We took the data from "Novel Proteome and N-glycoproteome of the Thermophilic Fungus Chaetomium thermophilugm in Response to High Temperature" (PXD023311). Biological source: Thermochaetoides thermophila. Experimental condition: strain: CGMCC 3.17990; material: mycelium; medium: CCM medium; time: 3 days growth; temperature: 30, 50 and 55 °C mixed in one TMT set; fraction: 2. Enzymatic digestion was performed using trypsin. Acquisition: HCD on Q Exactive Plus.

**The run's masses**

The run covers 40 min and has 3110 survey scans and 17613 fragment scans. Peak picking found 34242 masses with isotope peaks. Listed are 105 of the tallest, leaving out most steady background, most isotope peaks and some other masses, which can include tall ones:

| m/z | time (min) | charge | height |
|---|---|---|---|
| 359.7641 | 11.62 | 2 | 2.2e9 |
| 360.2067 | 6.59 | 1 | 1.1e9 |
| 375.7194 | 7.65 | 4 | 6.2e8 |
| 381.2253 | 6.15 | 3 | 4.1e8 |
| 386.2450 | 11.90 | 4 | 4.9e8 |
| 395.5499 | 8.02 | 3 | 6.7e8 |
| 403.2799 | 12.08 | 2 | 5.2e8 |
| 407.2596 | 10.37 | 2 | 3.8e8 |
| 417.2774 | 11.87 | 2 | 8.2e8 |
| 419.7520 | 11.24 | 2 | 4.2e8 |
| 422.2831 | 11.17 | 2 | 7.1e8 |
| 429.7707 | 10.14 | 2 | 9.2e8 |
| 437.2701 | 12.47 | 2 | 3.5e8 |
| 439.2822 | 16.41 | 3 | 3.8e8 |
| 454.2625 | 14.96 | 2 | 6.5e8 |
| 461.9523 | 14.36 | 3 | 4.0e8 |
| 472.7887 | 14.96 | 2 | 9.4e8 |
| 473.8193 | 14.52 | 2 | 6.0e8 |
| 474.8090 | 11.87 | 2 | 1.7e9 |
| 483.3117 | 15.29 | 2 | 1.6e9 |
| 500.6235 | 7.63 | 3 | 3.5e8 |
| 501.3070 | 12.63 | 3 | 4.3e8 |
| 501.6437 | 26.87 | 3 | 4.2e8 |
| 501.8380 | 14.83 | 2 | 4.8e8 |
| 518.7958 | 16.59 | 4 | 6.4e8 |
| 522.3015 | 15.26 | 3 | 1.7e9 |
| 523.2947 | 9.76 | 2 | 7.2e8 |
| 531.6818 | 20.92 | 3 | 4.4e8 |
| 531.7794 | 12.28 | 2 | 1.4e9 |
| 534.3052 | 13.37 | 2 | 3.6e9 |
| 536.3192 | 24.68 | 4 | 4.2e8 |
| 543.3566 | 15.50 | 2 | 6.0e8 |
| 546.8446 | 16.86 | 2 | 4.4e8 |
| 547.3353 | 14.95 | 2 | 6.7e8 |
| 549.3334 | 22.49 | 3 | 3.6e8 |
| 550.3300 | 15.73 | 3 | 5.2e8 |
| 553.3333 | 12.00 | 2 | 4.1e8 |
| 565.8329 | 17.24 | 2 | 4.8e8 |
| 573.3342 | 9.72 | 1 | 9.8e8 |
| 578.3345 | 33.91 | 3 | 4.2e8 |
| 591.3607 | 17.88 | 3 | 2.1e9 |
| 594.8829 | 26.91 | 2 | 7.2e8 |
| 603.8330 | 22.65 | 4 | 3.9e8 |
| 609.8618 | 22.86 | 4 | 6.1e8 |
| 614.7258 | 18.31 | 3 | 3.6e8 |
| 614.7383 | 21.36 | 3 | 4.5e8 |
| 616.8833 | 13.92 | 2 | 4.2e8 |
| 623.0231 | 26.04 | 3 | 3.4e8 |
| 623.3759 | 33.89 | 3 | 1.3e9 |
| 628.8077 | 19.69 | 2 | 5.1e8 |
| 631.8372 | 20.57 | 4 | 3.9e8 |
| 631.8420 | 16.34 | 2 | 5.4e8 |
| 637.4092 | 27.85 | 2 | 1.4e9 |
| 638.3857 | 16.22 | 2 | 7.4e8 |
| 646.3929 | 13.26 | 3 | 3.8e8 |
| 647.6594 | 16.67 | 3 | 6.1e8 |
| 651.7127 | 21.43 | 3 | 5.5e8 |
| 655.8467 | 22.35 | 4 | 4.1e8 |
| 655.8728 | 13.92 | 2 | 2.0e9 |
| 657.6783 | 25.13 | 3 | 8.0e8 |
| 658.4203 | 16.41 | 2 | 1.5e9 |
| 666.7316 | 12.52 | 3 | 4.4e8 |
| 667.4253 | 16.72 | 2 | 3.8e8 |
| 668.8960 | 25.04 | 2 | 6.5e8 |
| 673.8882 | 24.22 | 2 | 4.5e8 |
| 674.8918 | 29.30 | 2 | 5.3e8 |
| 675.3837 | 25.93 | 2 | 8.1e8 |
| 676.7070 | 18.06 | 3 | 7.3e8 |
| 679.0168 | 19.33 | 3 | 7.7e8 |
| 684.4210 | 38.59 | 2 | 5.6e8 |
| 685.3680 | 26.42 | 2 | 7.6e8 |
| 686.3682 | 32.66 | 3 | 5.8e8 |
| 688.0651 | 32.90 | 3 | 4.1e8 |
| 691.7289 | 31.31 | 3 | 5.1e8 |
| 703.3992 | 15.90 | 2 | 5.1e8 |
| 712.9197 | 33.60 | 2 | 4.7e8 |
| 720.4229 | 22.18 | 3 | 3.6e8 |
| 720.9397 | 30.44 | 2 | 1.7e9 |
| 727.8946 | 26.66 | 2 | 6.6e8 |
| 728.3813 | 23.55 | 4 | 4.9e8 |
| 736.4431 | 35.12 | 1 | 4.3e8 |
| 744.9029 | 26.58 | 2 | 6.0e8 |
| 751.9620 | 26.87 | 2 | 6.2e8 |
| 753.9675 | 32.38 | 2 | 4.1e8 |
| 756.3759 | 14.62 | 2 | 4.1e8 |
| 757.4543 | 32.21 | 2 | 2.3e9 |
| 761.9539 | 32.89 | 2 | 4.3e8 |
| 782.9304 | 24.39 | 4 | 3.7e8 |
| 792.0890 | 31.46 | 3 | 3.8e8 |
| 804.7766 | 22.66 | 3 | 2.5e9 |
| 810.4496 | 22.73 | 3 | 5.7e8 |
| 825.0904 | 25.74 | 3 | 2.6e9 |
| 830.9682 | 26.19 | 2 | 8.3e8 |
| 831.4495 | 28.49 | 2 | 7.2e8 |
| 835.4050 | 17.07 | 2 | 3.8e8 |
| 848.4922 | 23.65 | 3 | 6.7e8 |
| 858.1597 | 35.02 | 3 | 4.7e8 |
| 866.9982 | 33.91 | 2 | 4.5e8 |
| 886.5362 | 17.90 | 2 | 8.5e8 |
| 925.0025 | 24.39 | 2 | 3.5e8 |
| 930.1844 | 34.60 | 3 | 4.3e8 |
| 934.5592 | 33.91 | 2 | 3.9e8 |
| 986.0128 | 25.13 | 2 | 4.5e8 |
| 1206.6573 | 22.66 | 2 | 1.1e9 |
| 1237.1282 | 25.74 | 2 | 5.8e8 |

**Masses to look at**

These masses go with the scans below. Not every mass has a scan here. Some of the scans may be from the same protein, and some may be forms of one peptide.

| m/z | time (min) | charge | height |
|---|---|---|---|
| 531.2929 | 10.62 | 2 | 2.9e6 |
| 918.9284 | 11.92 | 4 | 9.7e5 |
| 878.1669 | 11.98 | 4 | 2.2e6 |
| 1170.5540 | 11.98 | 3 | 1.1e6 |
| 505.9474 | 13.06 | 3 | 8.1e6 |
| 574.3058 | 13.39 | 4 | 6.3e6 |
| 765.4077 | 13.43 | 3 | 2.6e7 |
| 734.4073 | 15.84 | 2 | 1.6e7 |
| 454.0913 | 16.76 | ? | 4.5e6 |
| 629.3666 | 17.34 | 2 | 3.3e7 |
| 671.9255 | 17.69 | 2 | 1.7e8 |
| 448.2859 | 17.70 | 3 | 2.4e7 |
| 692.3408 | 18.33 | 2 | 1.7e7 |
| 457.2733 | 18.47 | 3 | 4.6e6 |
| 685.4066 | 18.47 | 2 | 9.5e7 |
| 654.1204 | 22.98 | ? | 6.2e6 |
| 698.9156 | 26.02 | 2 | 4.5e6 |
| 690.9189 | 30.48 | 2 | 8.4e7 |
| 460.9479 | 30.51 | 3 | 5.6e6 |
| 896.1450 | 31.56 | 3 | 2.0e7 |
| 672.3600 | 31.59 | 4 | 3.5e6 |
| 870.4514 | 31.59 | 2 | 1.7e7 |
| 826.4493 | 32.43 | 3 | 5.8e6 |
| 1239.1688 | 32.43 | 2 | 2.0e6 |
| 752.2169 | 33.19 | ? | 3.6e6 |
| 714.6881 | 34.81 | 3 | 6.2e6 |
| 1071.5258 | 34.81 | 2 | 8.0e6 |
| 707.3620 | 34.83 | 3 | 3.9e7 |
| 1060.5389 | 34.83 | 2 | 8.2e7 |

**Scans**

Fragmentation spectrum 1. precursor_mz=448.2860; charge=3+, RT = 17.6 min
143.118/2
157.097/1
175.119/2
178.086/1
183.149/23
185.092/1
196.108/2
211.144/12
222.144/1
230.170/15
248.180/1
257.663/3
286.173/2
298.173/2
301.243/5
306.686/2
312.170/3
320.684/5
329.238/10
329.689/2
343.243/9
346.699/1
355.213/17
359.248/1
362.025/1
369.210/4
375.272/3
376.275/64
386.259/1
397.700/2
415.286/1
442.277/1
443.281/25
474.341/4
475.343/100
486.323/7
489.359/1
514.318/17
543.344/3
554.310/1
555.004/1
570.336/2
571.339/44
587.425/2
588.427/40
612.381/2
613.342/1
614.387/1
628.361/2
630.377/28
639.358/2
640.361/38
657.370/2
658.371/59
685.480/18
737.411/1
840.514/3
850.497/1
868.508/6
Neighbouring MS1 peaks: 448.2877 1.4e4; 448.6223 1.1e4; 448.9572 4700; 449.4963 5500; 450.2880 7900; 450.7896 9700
Putative IDs:
  (tmt)-VNAGSPLVK(tmt)	high, 99%
From: AMP-dependent synthetase/ligase domain-containing protein (CTHT_0030170, G0S3P9, Chaetomium thermophilum)
Explained peaks:
157.10 → internal SP-CO
183.15 → internal PL-CO
185.09 → internal SP
211.14 → internal PL
230.17 → whole tag
298.17 → internal SPL
301.24 → a1
329.24 → b1
343.24 → y4(2+)
359.25 → y1-NH3
376.28 → y1
415.29 → a2
443.28 → b2
475.34 → y2
486.32 → a3
514.32 → b3
543.34 → a4
554.31 → b4-NH3
571.34 → b4
588.43 → y3
630.38 → a5
640.36 → b5-H2O
658.37 → b5
685.48 → y4
737.41 → b6-H2O
840.51 → a7
850.50 → b7-H2O
868.51 → b7

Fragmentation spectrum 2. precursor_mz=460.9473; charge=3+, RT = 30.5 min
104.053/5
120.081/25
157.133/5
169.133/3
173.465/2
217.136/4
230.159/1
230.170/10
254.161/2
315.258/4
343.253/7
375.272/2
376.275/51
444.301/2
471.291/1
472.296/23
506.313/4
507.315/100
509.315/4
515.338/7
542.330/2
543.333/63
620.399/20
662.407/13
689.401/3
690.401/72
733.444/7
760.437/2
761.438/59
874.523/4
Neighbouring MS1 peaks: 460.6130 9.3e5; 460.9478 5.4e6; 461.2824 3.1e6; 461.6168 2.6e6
Putative IDs:
  (tmt)-IEAFAIMK(tmt)	high, 99%
From: threonine--tRNA ligase (CTHT_0048800, G0SB41, Chaetomium thermophilum)
Explained peaks:
104.05 → imm M
120.08 → imm F
230.17 → whole tag
254.16 → y2(2+)
315.26 → a1
343.25 → b1
376.28 → y1
444.30 → a2
472.30 → b2
507.32 → y2
515.34 → a3
543.33 → b3
620.40 → y3
662.41 → a4
690.40 → b4
733.44 → a5
761.44 → b5
874.52 → b6

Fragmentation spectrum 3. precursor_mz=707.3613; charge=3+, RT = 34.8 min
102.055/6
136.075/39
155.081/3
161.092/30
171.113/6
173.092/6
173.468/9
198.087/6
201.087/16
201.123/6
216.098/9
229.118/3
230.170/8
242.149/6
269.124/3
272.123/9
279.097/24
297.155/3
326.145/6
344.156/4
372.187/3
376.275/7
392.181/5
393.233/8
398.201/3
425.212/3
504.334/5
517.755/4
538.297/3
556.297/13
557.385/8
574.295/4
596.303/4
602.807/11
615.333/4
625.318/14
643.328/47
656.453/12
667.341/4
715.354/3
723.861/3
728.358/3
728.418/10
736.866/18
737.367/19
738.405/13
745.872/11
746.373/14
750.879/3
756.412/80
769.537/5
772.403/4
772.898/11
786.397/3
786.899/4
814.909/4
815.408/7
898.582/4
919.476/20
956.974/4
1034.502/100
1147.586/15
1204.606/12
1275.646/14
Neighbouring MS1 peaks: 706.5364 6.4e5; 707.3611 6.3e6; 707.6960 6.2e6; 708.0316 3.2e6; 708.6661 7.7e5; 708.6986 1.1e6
Putative IDs:
  (tmt)-YYSIYDLGANTVGLAEAA	high, 99%
From: Aspartic-type endopeptidase-like protein (CTHT_0016370, G0S288, Chaetomium thermophilum)
Explained peaks:
102.06 → imm E
136.08 → imm Y
161.09 → y2
171.11 → internal LG
173.09 → internal AE-CO
198.09 → internal NT-H2O
201.09 → internal AE
201.12 → internal SI
216.10 → internal NT
229.12 → internal DL
230.17 → whole tag
242.15 → internal LGA
272.12 → y3-H2O
279.10 → internal YD
344.16 → internal GANT
372.19 → internal NTVG
392.18 → internal IYD
393.23 → b1
556.30 → b2
615.33 → a3
625.32 → b3-H2O
643.33 → b3
728.42 → a4
738.41 → b4-H2O
756.41 → b4
919.48 → b5
1034.50 → b6
1147.59 → b7
1204.61 → b8
1275.65 → b9

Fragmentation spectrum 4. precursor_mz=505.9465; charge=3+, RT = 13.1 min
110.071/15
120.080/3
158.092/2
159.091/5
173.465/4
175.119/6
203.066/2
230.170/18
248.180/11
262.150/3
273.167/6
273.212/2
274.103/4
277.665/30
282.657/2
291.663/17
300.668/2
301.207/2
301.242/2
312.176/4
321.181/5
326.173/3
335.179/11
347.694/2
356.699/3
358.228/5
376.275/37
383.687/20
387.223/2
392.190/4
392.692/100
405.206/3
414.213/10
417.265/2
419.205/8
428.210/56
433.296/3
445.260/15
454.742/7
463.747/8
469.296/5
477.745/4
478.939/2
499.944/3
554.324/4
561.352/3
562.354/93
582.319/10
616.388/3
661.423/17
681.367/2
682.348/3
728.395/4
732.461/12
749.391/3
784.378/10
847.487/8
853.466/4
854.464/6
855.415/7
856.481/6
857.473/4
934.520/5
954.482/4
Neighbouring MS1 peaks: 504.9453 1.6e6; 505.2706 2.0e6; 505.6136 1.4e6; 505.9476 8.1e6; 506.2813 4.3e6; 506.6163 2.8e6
Putative IDs:
  (tmt)-QSHSDAVWK(tmt)	high, 99%
From: Aspartic-type endopeptidase-like protein (CTHT_0016370, G0S288, Chaetomium thermophilum)
Explained peaks:
110.07 → imm H
159.09 → imm W
203.07 → internal SD
230.17 → whole tag
273.17 → y2-NH3(2+)
274.10 → internal SDA
282.66 → b3-H2O(2+)
291.66 → b3(2+)
312.18 → y6(3+)
326.17 → b4-H2O(2+)
335.18 → b4(2+)
358.23 → b1
376.28 → y1
383.69 → b5-H2O(2+)
392.69 → b5(2+)
417.27 → a2
419.21 → b6-H2O(2+)
428.21 → b6(2+)
445.26 → b2
477.75 → b7(2+)
499.94 → parent-H2O(3+)
554.32 → a3
562.35 → y2
582.32 → b3
661.42 → y3
732.46 → y4
784.38 → b5
847.49 → y5
855.42 → b6
934.52 → y6
954.48 → b7

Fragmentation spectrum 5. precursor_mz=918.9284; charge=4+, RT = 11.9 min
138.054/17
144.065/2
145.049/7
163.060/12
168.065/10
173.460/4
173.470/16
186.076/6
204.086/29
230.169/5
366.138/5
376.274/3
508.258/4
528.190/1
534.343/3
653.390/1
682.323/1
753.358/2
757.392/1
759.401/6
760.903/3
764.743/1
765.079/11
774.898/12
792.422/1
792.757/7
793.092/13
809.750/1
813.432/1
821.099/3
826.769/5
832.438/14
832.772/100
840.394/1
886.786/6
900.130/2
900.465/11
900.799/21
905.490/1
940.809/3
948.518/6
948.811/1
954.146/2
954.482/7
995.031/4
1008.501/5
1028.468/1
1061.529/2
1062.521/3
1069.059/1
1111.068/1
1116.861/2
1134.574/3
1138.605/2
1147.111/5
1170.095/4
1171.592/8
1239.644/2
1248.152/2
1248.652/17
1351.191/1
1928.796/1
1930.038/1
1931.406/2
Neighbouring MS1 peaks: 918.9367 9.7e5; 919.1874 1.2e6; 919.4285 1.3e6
Putative IDs:
  (tmt)-YDSSASSTYK(tmt)PN(HexNAc2Hex6)GTK(tmt) with an M+1 precursor	fairly high, 90%
From: Aspartic-type endopeptidase-like protein (CTHT_0016370, G0S288, Chaetomium thermophilum)
Explained peaks:
138.05 → oxonium HexNAc fragment
144.07 → oxonium HexNAc fragment
168.07 → oxonium HexNAc-2H2O
186.08 → oxonium HexNAc-H2O
204.09 → oxonium HexNAc
230.17 → whole tag
366.14 → oxonium HexHexNAc
376.27 → y1
508.26 → b2
528.19 → oxonium Hex2HexNAc
534.34 → y3
682.32 → b4
753.36 → b5
765.08 → Y0(3+)
774.90 → b10(2+)
832.77 → Y1(3+)
840.39 → b6
900.47 → Y2(3+)
900.80 → Y2(3+)+i
954.48 → Y3(3+)
1008.50 → Y4(3+)
1028.47 → b8
1062.52 → Y5(3+)
1147.11 → Y0(2+)
1248.65 → Y1(2+)

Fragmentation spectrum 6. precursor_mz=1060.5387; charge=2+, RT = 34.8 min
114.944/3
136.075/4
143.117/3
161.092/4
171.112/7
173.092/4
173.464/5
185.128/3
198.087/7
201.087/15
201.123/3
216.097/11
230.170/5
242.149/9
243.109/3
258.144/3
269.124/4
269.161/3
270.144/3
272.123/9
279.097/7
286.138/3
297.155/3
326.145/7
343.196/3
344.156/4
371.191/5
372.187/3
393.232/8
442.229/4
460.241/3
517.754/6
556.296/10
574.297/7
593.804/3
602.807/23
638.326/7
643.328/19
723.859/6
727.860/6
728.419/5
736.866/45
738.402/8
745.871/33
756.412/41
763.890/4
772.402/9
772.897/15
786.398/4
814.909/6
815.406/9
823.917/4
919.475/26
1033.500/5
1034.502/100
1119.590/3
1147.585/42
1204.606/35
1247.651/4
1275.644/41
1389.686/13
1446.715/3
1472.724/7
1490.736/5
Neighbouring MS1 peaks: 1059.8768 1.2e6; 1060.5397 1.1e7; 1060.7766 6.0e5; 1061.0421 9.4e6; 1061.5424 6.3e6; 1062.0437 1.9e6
Same neutral mass as scan 3, in a different charge state and at about the same time. Shared peaks include scan 3's b3, b4, b5, b6, b7, b8, b9 and y2.
Putative IDs:
  (tmt)-YYSIYDLGANTVGLAEAA	high, 99%
From: Aspartic-type endopeptidase-like protein (CTHT_0016370, G0S288, Chaetomium thermophilum)
Explained peaks:
136.08 → imm Y
143.12 → internal LG-CO
161.09 → y2
171.11 → internal LG
173.09 → internal AE-CO
185.13 → internal LA
198.09 → internal NT-H2O
201.09 → internal AE
201.12 → internal SI
216.10 → internal NT
230.17 → whole tag
242.15 → internal LGA
243.11 → internal GAN
258.14 → internal TVG
272.12 → y3-H2O
279.10 → internal YD
286.14 → internal DLG
344.16 → internal GANT
371.19 → internal GLAE
372.19 → internal NTVG
393.23 → b1
556.30 → b2
643.33 → b3
728.42 → a4
738.40 → b4-H2O
756.41 → b4
919.48 → b5
1034.50 → b6
1119.59 → a7
1147.59 → b7
1204.61 → b8
1247.65 → a9
1275.64 → b9
1389.69 → b10
1472.72 → b11-H2O
1490.74 → b11

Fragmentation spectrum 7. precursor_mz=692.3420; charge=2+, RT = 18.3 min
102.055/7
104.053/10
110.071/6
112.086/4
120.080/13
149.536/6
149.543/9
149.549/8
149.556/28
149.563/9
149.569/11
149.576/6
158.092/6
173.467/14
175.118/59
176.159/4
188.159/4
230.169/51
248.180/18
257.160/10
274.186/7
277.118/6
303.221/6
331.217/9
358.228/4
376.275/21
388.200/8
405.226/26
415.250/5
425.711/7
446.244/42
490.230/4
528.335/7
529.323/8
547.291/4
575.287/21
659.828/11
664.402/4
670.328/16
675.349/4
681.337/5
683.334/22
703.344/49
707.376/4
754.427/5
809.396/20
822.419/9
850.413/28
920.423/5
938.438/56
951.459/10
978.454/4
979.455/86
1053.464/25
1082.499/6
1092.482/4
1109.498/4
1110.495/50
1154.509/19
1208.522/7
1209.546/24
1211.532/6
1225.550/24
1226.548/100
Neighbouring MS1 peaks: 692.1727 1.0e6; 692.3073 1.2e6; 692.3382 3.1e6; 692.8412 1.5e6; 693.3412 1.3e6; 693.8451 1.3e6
Putative IDs:
  (tmt)-TDEQFEMVR	high, 99%
From: Probable acetate kinase (CTHT_0010030, G0S0H4, Chaetomium thermophilum)
Explained peaks:
102.06 → imm E
104.05 → imm M
112.09 → imm R-NH3
120.08 → imm F
158.09 → y1-NH3
175.12 → y1
230.17 → whole tag
257.16 → y2-NH3
274.19 → y2
277.12 → internal FE
303.22 → a1
331.22 → b1
388.20 → y3-NH3
405.23 → y3
446.24 → b2
547.29 → a3
575.29 → b3
675.35 → a4
681.34 → y5
683.33 → parent-H2O(2+)
703.34 → b4
809.40 → y6
822.42 → a5
850.41 → b5
920.42 → y7-H2O
938.44 → y7
951.46 → a6
979.46 → b6
1053.46 → y8
1082.50 → a7
1092.48 → b7-H2O
1110.50 → b7

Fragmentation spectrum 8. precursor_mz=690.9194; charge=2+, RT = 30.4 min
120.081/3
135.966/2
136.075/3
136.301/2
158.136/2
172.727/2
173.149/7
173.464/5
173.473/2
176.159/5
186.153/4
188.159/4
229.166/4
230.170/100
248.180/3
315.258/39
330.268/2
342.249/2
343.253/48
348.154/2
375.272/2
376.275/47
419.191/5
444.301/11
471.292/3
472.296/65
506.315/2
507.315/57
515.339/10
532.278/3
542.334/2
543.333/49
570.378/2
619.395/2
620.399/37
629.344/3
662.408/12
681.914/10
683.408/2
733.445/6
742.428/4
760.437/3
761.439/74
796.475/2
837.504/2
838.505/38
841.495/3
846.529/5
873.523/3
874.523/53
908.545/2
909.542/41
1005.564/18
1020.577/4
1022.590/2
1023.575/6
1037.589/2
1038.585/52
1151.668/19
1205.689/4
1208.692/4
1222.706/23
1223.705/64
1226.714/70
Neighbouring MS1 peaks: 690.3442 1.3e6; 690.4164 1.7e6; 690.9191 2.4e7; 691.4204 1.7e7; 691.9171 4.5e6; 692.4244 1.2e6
Same neutral mass as scan 2, in a different charge state and at about the same time. Shared peaks include scan 2's b1, b2, b3, b5, b6, y1, y2 and y3.
Putative IDs:
  (tmt)-IEAFAIMK(tmt)	high, 99%
From: threonine--tRNA ligase (CTHT_0048800, G0SB41, Chaetomium thermophilum)
Explained peaks:
120.08 → imm F
230.17 → whole tag
315.26 → a1
343.25 → b1
348.15 → internal EAF
376.28 → y1
419.19 → internal EAFA
444.30 → a2
472.30 → b2
507.32 → y2
515.34 → a3
543.33 → b3
620.40 → y3
681.91 → parent-H2O(2+)
733.45 → a5
761.44 → b5
838.51 → y5
846.53 → a6
874.52 → b6
909.54 → y6
1005.56 → b7
1020.58 → y7-H2O
1038.59 → y7

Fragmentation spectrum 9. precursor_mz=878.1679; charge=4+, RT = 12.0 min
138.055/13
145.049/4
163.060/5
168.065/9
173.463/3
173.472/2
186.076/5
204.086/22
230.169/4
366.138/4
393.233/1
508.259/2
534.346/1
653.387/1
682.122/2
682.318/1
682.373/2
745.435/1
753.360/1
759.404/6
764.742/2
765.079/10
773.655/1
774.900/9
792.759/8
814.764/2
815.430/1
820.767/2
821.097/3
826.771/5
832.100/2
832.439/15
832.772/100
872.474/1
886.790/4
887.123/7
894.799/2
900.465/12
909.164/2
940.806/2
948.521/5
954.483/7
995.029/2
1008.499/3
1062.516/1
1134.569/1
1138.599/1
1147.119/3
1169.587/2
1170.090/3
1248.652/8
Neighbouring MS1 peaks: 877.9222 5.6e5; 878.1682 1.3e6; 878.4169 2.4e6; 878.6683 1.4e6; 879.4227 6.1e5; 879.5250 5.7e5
Putative IDs:
  (tmt)-YDSSASSTYK(tmt)PN(HexNAc2Hex5)GTK(tmt)	fairly high, 90%
From: Aspartic-type endopeptidase-like protein (CTHT_0016370, G0S288, Chaetomium thermophilum)
Explained peaks:
138.06 → oxonium HexNAc fragment
168.07 → oxonium HexNAc-2H2O
186.08 → oxonium HexNAc-H2O
204.09 → oxonium HexNAc
230.17 → whole tag
366.14 → oxonium HexHexNAc
393.23 → b1
508.26 → b2
534.35 → y3
682.32 → b4
745.44 → y5
753.36 → b5
765.08 → Y0(3+)
774.90 → b10(2+)
832.77 → Y1(3+)
900.47 → Y2(3+)
954.48 → Y3(3+)
1008.50 → Y4(3+)
1062.52 → Y5(3+)
1147.12 → Y0(2+)
1248.65 → Y1(2+)

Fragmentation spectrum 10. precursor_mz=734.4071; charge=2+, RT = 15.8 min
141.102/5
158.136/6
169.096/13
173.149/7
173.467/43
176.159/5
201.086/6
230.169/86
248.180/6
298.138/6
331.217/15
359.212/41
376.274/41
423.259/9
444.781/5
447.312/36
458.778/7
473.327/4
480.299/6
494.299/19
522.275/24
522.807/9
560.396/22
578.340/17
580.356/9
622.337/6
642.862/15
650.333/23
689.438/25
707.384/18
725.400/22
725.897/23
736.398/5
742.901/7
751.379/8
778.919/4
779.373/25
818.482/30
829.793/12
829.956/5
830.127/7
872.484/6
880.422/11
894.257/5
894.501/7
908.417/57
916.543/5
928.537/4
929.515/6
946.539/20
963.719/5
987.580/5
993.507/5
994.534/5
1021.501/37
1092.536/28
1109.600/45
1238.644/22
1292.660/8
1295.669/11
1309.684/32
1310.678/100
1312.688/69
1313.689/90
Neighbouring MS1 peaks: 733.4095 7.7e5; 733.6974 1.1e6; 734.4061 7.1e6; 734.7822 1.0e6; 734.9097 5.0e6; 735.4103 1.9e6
Putative IDs:
  (tmt)-EYQEEIAK(tmt)	high, 99%
From: threonine--tRNA ligase (CTHT_0048800, G0SB41, Chaetomium thermophilum)
Explained peaks:
230.17 → whole tag
331.22 → a1
359.21 → b1
376.27 → y1
447.31 → y2
522.28 → b2
560.40 → y3
622.34 → a3
650.33 → b3
689.44 → y4
725.40 → parent-H2O(2+)
725.90 → parent-NH3(2+)
751.38 → a4
779.37 → b4
818.48 → y5
880.42 → a5
908.42 → b5
929.52 → y6-NH3
946.54 → y6
993.51 → a6
1021.50 → b6
1092.54 → b7
1109.60 → y7

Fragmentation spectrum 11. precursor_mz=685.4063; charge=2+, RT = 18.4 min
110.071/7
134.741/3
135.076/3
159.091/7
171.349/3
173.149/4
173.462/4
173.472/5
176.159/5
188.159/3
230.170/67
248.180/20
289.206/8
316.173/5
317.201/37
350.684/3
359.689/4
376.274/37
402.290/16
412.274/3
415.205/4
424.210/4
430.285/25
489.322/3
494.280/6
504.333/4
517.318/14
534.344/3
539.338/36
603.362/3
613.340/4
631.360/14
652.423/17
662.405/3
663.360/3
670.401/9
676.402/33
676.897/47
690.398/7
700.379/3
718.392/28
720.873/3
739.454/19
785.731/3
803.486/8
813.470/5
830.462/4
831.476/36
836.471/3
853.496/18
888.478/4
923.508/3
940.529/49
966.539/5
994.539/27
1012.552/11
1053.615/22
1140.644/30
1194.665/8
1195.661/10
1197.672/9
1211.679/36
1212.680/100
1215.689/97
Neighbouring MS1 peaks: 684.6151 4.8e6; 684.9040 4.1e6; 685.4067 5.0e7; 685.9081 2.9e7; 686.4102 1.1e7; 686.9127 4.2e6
Putative IDs:
  (tmt)-SISNSLYK(tmt)	high, 99%
From: threonine--tRNA ligase (CTHT_0048800, G0SB41, Chaetomium thermophilum)
Explained peaks:
230.17 → whole tag
289.21 → a1
317.20 → b1
376.27 → y1
402.29 → a2
412.27 → b2-H2O
430.29 → b2
489.32 → a3
517.32 → b3
539.34 → y2
603.36 → a4
631.36 → b4
652.42 → y3
676.40 → parent-H2O(2+)
676.90 → parent-NH3(2+)
690.40 → a5
700.38 → b5-H2O
718.39 → b5
739.45 → y4
803.49 → a6
813.47 → b6-H2O
831.48 → b6
836.47 → y5-NH3
853.50 → y5
923.51 → y6-NH3
940.53 → y6
966.54 → a7
994.54 → b7
1053.62 → y7

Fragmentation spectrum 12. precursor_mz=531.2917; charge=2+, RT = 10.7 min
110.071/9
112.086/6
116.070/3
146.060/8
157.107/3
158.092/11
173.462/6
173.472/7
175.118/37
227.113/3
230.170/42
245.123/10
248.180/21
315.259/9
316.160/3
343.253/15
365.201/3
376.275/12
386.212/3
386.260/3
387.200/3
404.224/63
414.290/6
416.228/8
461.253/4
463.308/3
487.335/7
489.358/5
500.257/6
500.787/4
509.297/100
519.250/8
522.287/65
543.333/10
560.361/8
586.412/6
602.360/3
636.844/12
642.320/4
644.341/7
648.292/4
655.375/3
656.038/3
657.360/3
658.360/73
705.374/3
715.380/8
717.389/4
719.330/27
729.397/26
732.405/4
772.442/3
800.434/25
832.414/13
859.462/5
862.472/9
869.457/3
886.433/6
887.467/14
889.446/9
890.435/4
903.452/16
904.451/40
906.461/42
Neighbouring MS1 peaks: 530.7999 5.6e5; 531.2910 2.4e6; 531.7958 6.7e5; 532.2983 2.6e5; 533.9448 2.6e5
Putative IDs:
  (tmt)-LAEDAASR	high, 99%
From: Chromatin modification-related protein (CTHT_0006750, G0RYH9, Chaetomium thermophilum)
Explained peaks:
112.09 → imm R-NH3
157.11 → y1-H2O
158.09 → y1-NH3
175.12 → y1
230.17 → whole tag
245.12 → y2-NH3
315.26 → a1
316.16 → y3-NH3
343.25 → b1
386.21 → y4-H2O
387.20 → y4-NH3
404.22 → y4
414.29 → b2
519.25 → y5
522.29 → parent-H2O(2+)
543.33 → b3
648.29 → y6
658.36 → b4
719.33 → y7
729.40 → b5
772.44 → a6
800.43 → b6
869.46 → b7-H2O
887.47 → b7

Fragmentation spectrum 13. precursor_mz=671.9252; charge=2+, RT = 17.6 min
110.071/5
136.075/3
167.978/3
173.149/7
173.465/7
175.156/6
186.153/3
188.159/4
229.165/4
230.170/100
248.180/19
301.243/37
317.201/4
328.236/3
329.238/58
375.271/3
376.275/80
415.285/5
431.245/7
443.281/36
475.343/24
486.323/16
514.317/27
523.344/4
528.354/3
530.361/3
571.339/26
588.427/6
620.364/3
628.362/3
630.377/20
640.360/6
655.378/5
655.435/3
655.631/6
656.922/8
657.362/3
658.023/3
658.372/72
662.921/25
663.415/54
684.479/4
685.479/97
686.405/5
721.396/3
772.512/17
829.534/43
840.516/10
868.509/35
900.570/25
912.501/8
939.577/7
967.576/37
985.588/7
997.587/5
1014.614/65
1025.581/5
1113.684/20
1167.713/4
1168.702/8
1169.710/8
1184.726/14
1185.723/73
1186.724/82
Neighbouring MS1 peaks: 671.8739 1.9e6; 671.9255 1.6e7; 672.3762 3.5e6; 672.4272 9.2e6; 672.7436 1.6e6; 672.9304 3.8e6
The same neutral mass as scan 1, in a different charge state and at about the same time. Shared peaks include scan 1's b3, b4, b5, b7, y1, y2, y3 and y4.
Putative IDs:
  (tmt)-VNAGSPLVK(tmt)	high, 99%
From: AMP-dependent synthetase/ligase domain-containing protein (CTHT_0030170, G0S3P9, Chaetomium thermophilum)
Explained peaks:
230.17 → whole tag
301.24 → a1
329.24 → b1
376.28 → y1
415.29 → a2
443.28 → b2
475.34 → y2
486.32 → a3
514.32 → b3
571.34 → b4
588.43 → y3
630.38 → a5
640.36 → b5-H2O
658.37 → b5
662.92 → parent-H2O(2+)
663.42 → parent-NH3(2+)
685.48 → y4
772.51 → y5
829.53 → y6
840.52 → a7
868.51 → b7
900.57 → y7
939.58 → a8
967.58 → b8
997.59 → y8-NH3
1014.61 → y8

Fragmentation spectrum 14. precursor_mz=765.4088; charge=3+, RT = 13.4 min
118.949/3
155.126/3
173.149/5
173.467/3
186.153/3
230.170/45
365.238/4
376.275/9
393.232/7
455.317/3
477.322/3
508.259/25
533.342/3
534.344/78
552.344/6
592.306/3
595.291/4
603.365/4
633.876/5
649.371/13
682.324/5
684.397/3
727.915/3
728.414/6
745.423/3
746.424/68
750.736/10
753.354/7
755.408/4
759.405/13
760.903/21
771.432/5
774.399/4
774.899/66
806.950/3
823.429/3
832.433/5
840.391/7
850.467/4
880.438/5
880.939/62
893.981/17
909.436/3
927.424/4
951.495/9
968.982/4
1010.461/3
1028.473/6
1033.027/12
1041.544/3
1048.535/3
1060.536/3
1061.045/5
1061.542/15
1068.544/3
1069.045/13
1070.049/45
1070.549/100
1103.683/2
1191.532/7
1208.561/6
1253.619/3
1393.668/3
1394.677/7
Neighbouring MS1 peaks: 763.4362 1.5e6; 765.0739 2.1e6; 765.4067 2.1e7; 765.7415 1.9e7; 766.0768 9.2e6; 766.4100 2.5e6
Putative IDs:
  (tmt)-YDSSASSTYK(tmt)PN(deam)GTK(tmt)	high, 99%
From: Aspartic-type endopeptidase-like protein (CTHT_0016370, G0S288, Chaetomium thermophilum)
Explained peaks:
230.17 → whole tag
365.24 → a1
376.28 → y1
393.23 → b1
455.32 → internal K(tmt)P
477.32 → y2
508.26 → b2
534.34 → y3
552.34 → y6(2+)
595.29 → b3
633.88 → y7(2+)
649.37 → y4
682.32 → b4
684.40 → y8(2+)
727.92 → y9(2+)
728.41 → y5-H2O
746.42 → y5
753.35 → b5
759.41 → parent-H2O(3+)
771.43 → y10(2+)
774.90 → b10(2+)
806.95 → y11(2+)
823.43 → b11(2+)
840.39 → b6
850.47 → y12(2+)
880.94 → b12(2+)
893.98 → y13(2+)
927.42 → b7
951.50 → y14(2+)
1010.46 → b8-H2O
1028.47 → b8
1103.68 → y6
1191.53 → b9

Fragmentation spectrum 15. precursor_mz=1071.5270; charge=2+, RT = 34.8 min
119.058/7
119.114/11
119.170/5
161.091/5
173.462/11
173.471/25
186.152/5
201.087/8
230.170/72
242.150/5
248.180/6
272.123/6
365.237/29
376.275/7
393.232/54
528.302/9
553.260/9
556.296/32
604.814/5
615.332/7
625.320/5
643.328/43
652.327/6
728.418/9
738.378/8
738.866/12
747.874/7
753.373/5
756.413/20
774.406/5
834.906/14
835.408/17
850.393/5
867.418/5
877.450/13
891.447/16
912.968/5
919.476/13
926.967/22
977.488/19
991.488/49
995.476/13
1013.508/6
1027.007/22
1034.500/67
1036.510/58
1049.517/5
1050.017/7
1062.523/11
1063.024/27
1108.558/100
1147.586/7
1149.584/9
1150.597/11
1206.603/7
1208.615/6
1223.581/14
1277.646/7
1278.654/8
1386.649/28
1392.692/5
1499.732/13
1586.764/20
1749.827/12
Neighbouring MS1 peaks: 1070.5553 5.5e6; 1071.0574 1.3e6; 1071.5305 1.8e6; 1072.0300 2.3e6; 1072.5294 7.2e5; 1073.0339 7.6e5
Against scan 6, this peptide measures about 21.98 Da heavier. The peaks in common include scan 6's b1, b2, b3, b4, b5, b6, b7 and y2.
Putative IDs:
  (tmt)-YYSIYDLGANTVGLAEAA, carrying a sodium ion in place of a proton (+21.982 Da) at an undetermined site	fairly high, 90%
From: Aspartic-type endopeptidase-like protein (CTHT_0016370, G0S288, Chaetomium thermophilum)
Explained peaks:
161.09 → y2
230.17 → whole tag
242.15 → internal LGA
365.24 → a1
393.23 → b1
528.30 → a2
553.26 → y6
556.30 → b2
615.33 → a3
625.32 → b3-H2O
643.33 → b3
652.33 → y7
728.42 → a4
753.37 → y8
756.41 → b4
850.39 → y9-NH3
867.42 → y9
919.48 → b5
995.48 → y11
1034.50 → b6
1062.52 → parent-H2O(2+)
1063.02 → parent-NH3(2+)
1108.56 → y12
1147.59 → b7
1223.58 → y13
1386.65 → y14
1499.73 → y15
1586.76 → y16
1749.83 → y17

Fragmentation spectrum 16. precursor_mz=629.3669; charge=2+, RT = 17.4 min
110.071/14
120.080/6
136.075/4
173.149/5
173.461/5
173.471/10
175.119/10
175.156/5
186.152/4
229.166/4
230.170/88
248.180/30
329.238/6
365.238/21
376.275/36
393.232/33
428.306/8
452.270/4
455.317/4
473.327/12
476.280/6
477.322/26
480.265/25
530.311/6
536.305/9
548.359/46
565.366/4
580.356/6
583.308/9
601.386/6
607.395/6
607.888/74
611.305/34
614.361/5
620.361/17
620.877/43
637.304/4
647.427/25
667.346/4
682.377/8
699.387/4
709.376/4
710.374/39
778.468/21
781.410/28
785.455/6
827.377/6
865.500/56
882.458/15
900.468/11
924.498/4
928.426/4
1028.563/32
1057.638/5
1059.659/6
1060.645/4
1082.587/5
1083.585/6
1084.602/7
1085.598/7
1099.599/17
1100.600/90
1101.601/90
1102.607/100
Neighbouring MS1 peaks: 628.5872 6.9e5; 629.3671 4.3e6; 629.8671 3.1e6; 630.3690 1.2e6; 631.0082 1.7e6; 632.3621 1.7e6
Putative IDs:
  (tmt)-YSMVATK(tmt)	high, 99%
From: AMP-dependent synthetase/ligase domain-containing protein (CTHT_0030170, G0S3P9, Chaetomium thermophilum)
Explained peaks:
136.08 → imm Y
230.17 → whole tag
365.24 → a1
376.28 → y1
393.23 → b1
452.27 → a2
477.32 → y2
480.27 → b2
548.36 → y3
583.31 → a3
611.31 → b3
620.36 → parent-H2O(2+)
647.43 → y4
682.38 → a4
710.37 → b4
778.47 → y5
781.41 → b5
865.50 → y6
882.46 → b6

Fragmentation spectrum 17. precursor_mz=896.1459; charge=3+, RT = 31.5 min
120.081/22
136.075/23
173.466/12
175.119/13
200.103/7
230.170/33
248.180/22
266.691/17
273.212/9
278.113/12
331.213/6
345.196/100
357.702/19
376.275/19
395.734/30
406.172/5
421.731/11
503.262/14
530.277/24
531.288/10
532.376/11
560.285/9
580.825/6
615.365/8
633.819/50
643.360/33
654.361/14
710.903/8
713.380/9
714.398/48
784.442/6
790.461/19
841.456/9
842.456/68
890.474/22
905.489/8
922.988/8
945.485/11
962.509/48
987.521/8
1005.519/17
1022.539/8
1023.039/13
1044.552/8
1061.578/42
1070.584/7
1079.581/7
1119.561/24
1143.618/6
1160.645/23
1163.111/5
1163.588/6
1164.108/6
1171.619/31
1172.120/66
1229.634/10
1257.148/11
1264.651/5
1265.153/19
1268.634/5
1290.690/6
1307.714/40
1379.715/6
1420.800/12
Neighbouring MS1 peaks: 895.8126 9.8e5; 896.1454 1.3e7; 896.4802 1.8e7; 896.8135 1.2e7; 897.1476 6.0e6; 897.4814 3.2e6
Putative IDs:
  (tmt)-N(deam)GQLAQYNFIFVVGDEEK(tmt)R	high, 99%
From: threonine--tRNA ligase (CTHT_0048800, G0SB41, Chaetomium thermophilum)
Explained peaks:
120.08 → imm F
136.08 → imm Y
175.12 → y1
200.10 → internal AQ
230.17 → whole tag
266.69 → y2(2+)
278.11 → internal YN
331.21 → y3(2+)
345.20 → b1
395.73 → y4(2+)
406.17 → internal QYN
530.28 → b3
531.29 → y7(2+)
532.38 → y2
580.83 → y8(2+)
615.37 → a4
643.36 → b4
654.36 → y9(2+)
710.90 → y10(2+)
714.40 → b5
784.44 → y11(2+)
790.46 → y4
841.46 → y12(2+)
842.46 → b6
890.47 → parent-NH3(3+)
905.49 → y5
922.99 → y13(2+)
945.49 → y6-NH3
962.51 → y6
1005.52 → b7
1022.54 → y15(2+)
1023.04 → y15(2+)+i
1044.55 → y7-NH3
1061.58 → y7
1119.56 → b8
1143.62 → y8-NH3
1160.65 → y8
1163.11 → y18-NH3(2+)
1171.62 → y18(2+)
1172.12 → y18(2+)+i
1290.69 → y9-NH3
1307.71 → y9
1379.72 → b10
1420.80 → y10

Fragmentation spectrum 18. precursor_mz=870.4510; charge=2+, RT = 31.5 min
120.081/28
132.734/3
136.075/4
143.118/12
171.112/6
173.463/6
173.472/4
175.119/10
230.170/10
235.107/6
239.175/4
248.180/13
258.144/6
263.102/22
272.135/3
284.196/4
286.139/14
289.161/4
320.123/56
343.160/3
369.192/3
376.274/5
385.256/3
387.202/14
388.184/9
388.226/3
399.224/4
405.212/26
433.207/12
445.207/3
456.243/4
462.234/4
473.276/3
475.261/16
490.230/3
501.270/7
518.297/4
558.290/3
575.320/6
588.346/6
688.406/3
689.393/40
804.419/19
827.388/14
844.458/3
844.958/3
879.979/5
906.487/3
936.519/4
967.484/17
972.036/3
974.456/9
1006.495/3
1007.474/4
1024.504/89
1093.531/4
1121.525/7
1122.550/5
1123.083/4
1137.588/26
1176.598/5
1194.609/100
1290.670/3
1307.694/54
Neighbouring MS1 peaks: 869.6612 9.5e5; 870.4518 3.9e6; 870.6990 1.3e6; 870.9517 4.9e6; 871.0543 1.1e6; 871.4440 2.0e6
Putative IDs:
  FDGILGLGYDTISVNR	high, 99%
From: Aspartic-type endopeptidase-like protein (CTHT_0016370, G0S288, Chaetomium thermophilum)
Explained peaks:
120.08 → imm F
136.08 → imm Y
143.12 → internal GI-CO
171.11 → internal GI
175.12 → y1
235.11 → a2
263.10 → b2
272.14 → y2-NH3
284.20 → internal GIL
286.14 → internal DGI
289.16 → y2
320.12 → b3
388.23 → y3
399.22 → internal DGIL
405.21 → a4
433.21 → b4
475.26 → y4
588.35 → y5
689.39 → y6
804.42 → y7
967.48 → y8
1006.50 → y9-H2O
1007.47 → y9-NH3
1024.50 → y9
1137.59 → y10
1176.60 → y11-H2O
1194.61 → y11
1290.67 → y12-NH3
1307.69 → y12

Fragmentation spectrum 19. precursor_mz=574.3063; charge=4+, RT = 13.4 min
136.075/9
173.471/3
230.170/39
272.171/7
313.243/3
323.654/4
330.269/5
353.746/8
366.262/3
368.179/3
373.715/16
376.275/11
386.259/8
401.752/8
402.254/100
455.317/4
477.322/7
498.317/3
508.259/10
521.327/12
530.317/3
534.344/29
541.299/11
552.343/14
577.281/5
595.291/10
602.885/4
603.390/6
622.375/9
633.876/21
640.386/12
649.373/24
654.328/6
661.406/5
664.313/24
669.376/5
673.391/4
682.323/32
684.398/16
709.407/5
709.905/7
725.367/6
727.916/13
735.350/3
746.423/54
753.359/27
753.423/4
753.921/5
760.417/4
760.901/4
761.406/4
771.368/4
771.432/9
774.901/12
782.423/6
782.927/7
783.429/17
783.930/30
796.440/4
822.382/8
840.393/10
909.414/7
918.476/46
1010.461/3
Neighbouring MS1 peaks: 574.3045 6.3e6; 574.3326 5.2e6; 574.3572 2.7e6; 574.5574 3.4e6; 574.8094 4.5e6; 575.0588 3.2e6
Same neutral mass as scan 14, in a different charge state and at about the same time. Recurring here: that scan's y3, y4, y5, y6(2+), y7(2+), y8(2+), y9(2+) and y10(2+).
Putative IDs:
  (tmt)-YDSSASSTYK(tmt)PN(deam)GTK(tmt)	high, 99%
From: Aspartic-type endopeptidase-like protein (CTHT_0016370, G0S288, Chaetomium thermophilum)
Explained peaks:
136.08 → imm Y
230.17 → whole tag
373.72 → y5(2+)
376.28 → y1
455.32 → internal K(tmt)P
477.32 → y2
508.26 → b2
521.33 → internal YK(tmt)
534.34 → y3
552.34 → y6(2+)
577.28 → b3-H2O
595.29 → b3
622.38 → internal TYK(tmt)
633.88 → y7(2+)
649.37 → y4
654.33 → a4
664.31 → b4-H2O
682.32 → b4
684.40 → y8(2+)
709.41 → internal STYK(tmt)
725.37 → a5
727.92 → y9(2+)
735.35 → b5-H2O
746.42 → y5
753.36 → b5
771.43 → y10(2+)
774.90 → b10(2+)
822.38 → b6-H2O
840.39 → b6
909.41 → b7-H2O
1010.46 → b8-H2O

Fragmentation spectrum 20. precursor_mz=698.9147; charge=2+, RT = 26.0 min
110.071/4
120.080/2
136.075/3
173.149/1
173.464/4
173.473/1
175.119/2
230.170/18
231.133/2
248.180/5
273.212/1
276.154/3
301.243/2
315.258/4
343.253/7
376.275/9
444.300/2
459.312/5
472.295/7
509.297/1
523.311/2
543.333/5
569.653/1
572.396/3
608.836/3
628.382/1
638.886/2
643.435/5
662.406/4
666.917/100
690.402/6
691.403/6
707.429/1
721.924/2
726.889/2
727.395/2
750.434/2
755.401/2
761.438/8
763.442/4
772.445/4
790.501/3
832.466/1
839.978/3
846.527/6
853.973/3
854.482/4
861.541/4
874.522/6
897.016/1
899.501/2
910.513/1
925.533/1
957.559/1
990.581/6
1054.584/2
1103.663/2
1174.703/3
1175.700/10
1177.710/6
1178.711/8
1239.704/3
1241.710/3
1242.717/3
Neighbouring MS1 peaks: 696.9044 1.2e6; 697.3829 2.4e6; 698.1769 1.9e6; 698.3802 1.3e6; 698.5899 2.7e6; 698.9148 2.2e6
Against scan 8, the neutral mass is about 15.99 Da heavier. Shared peaks include that scan's b1, b2, b3, b5, b6 and y1. Shifted by that mass: scan 8's y2 to 523.31, y6 to 925.53, y7 to 1054.58.
Putative IDs:
  (tmt)-IEAFAIM(ox)K(tmt)	high, 99%
From: threonine--tRNA ligase (CTHT_0048800, G0SB41, Chaetomium thermophilum)
Explained peaks:
120.08 → imm F
230.17 → whole tag
315.26 → a1
343.25 → b1
376.28 → y1
444.30 → a2
459.31 → y2-CH4SO
472.30 → b2
523.31 → y2
543.33 → b3
572.40 → y3-CH4SO
643.44 → y4-CH4SO
662.41 → a4
666.92 → parent-CH4SO(2+)
690.40 → b4
707.43 → y4
761.44 → b5
790.50 → y5-CH4SO
846.53 → a6
861.54 → y6-CH4SO
874.52 → b6
925.53 → y6
957.56 → b7-CH4SO
990.58 → y7-CH4SO
1054.58 → y7

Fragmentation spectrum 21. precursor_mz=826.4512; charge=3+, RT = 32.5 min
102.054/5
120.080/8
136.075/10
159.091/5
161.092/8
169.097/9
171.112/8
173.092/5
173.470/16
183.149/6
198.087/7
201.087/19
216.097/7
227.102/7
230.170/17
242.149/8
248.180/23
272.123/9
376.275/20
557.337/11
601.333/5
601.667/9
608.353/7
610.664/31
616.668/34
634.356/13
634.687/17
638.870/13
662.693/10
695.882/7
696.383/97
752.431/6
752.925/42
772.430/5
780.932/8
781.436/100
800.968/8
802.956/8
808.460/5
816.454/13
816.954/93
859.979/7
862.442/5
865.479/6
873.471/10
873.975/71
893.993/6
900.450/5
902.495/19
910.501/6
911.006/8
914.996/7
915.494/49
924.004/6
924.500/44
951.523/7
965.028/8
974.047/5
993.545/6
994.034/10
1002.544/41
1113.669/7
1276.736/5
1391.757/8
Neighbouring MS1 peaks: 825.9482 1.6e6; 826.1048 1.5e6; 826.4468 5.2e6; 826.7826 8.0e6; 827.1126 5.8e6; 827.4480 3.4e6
Compared with scan 6, the neutral mass is about 357.27 Da heavier. The peaks in common include scan 6's y2. Moved by the same mass: that scan's b4 to 1113.67 (b5 here), b5 to 1276.74 (b6 here), b6 to 1391.76 (b7 here).
Putative IDs:
  (tmt)-K(tmt)YYSIYDLGANTVGLAEAA	high, 99%
From: Aspartic-type endopeptidase-like protein (CTHT_0016370, G0S288, Chaetomium thermophilum)
Explained peaks:
102.05 → imm E
136.08 → imm Y
161.09 → y2
171.11 → internal LG
173.09 → internal AE-CO
198.09 → internal NT-H2O
201.09 → internal AE
216.10 → internal NT
230.17 → whole tag
242.15 → internal LGA
272.12 → y3-H2O
557.34 → b5(2+)
638.87 → b6(2+)
696.38 → b7(2+)
752.93 → b8(2+)
772.43 → b9-H2O(2+)
781.44 → b9(2+)
816.95 → b10(2+)
873.98 → b11(2+)
915.49 → b12-H2O(2+)
924.50 → b12(2+)
965.03 → b13-H2O(2+)
993.55 → b14-H2O(2+)
994.03 → b14-NH3(2+)
1002.54 → b14(2+)
1113.67 → b5
1276.74 → b6
1391.76 → b7

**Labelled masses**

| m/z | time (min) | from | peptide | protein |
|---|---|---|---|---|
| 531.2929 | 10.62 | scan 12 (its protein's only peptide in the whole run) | (tmt)-LAEDAASR | Chromatin modification-related protein (G0RYH9) (rests on one peptide) |
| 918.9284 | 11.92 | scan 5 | (tmt)-YDSSASSTYK(tmt)PN(HexNAc2Hex6)GTK(tmt) with an M+1 precursor | Aspartic-type endopeptidase-like protein (G0S288) |
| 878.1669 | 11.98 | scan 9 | (tmt)-YDSSASSTYK(tmt)PN(HexNAc2Hex5)GTK(tmt) | Aspartic-type endopeptidase-like protein (G0S288) |
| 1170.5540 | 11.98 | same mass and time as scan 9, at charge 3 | (tmt)-YDSSASSTYK(tmt)PN(HexNAc2Hex5)GTK(tmt) | Aspartic-type endopeptidase-like protein (G0S288) |
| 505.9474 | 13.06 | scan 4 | (tmt)-QSHSDAVWK(tmt) | Aspartic-type endopeptidase-like protein (G0S288) |
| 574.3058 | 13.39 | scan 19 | (tmt)-YDSSASSTYK(tmt)PN(deam)GTK(tmt) | Aspartic-type endopeptidase-like protein (G0S288) |
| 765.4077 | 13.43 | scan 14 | (tmt)-YDSSASSTYK(tmt)PN(deam)GTK(tmt) | Aspartic-type endopeptidase-like protein (G0S288) |
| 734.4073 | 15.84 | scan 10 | (tmt)-EYQEEIAK(tmt) | threonine--tRNA ligase (G0SB41) |
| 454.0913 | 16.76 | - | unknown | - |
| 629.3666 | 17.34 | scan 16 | (tmt)-YSMVATK(tmt) | AMP-dependent synthetase/ligase domain-containing protein (G0S3P9) |
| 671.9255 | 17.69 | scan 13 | (tmt)-VNAGSPLVK(tmt) | AMP-dependent synthetase/ligase domain-containing protein (G0S3P9) |
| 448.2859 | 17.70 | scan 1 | (tmt)-VNAGSPLVK(tmt) | AMP-dependent synthetase/ligase domain-containing protein (G0S3P9) |
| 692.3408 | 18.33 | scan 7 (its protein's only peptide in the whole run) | (tmt)-TDEQFEMVR | Probable acetate kinase (G0S0H4) (rests on one peptide) |
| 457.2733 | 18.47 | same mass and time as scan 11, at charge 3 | (tmt)-SISNSLYK(tmt) | threonine--tRNA ligase (G0SB41) |
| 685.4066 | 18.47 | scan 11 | (tmt)-SISNSLYK(tmt) | threonine--tRNA ligase (G0SB41) |
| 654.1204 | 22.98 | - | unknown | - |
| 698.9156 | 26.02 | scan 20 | (tmt)-IEAFAIM(ox)K(tmt) | threonine--tRNA ligase (G0SB41) |
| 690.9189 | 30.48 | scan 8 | (tmt)-IEAFAIMK(tmt) | threonine--tRNA ligase (G0SB41) |
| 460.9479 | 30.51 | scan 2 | (tmt)-IEAFAIMK(tmt) | threonine--tRNA ligase (G0SB41) |
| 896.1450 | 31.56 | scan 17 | (tmt)-N(deam)GQLAQYNFIFVVGDEEK(tmt)R | threonine--tRNA ligase (G0SB41) |
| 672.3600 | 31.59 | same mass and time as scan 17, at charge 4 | (tmt)-N(deam)GQLAQYNFIFVVGDEEK(tmt)R | threonine--tRNA ligase (G0SB41) |
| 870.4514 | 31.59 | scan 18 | FDGILGLGYDTISVNR | Aspartic-type endopeptidase-like protein (G0S288) |
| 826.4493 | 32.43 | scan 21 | (tmt)-K(tmt)YYSIYDLGANTVGLAEAA | Aspartic-type endopeptidase-like protein (G0S288) |
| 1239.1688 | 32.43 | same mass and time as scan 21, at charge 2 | (tmt)-K(tmt)YYSIYDLGANTVGLAEAA | Aspartic-type endopeptidase-like protein (G0S288) |
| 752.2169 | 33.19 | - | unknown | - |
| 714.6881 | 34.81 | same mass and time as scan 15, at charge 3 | (tmt)-YYSIYDLGANTVGLAEAA + a sodium ion in place of a proton (+21.982 Da) (site open) | Aspartic-type endopeptidase-like protein (G0S288) |
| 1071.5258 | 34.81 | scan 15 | (tmt)-YYSIYDLGANTVGLAEAA plus a sodium ion in place of a proton (+21.982 Da), site not determined | Aspartic-type endopeptidase-like protein (G0S288) |
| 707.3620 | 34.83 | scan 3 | (tmt)-YYSIYDLGANTVGLAEAA | Aspartic-type endopeptidase-like protein (G0S288) |
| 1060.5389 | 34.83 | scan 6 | (tmt)-YYSIYDLGANTVGLAEAA | Aspartic-type endopeptidase-like protein (G0S288) |

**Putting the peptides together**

- Scans 1, 13 and 16: 2 peptides of AMP-dependent synthetase/ligase domain-containing protein (CTHT_0030170, G0S3P9, Chaetomium thermophilum). These scans cover residues 178-184 and 376-384 of its 694 residues.
- Scans 2, 8, 10, 11, 17 and 20: 4 peptides of threonine--tRNA ligase (CTHT_0048800, G0SB41, Chaetomium thermophilum). These scans cover residues 59-66, 97-104, 264-271 and 711-729 of its 788 residues.
- Scans 3, 4, 5, 6, 9, 14, 15, 18, 19 and 21: 5 peptides of Aspartic-type endopeptidase-like protein (CTHT_0016370, G0S288, Chaetomium thermophilum). These scans cover residues 56-64, 128-142, 189-204 and 378-396 of its 396 residues.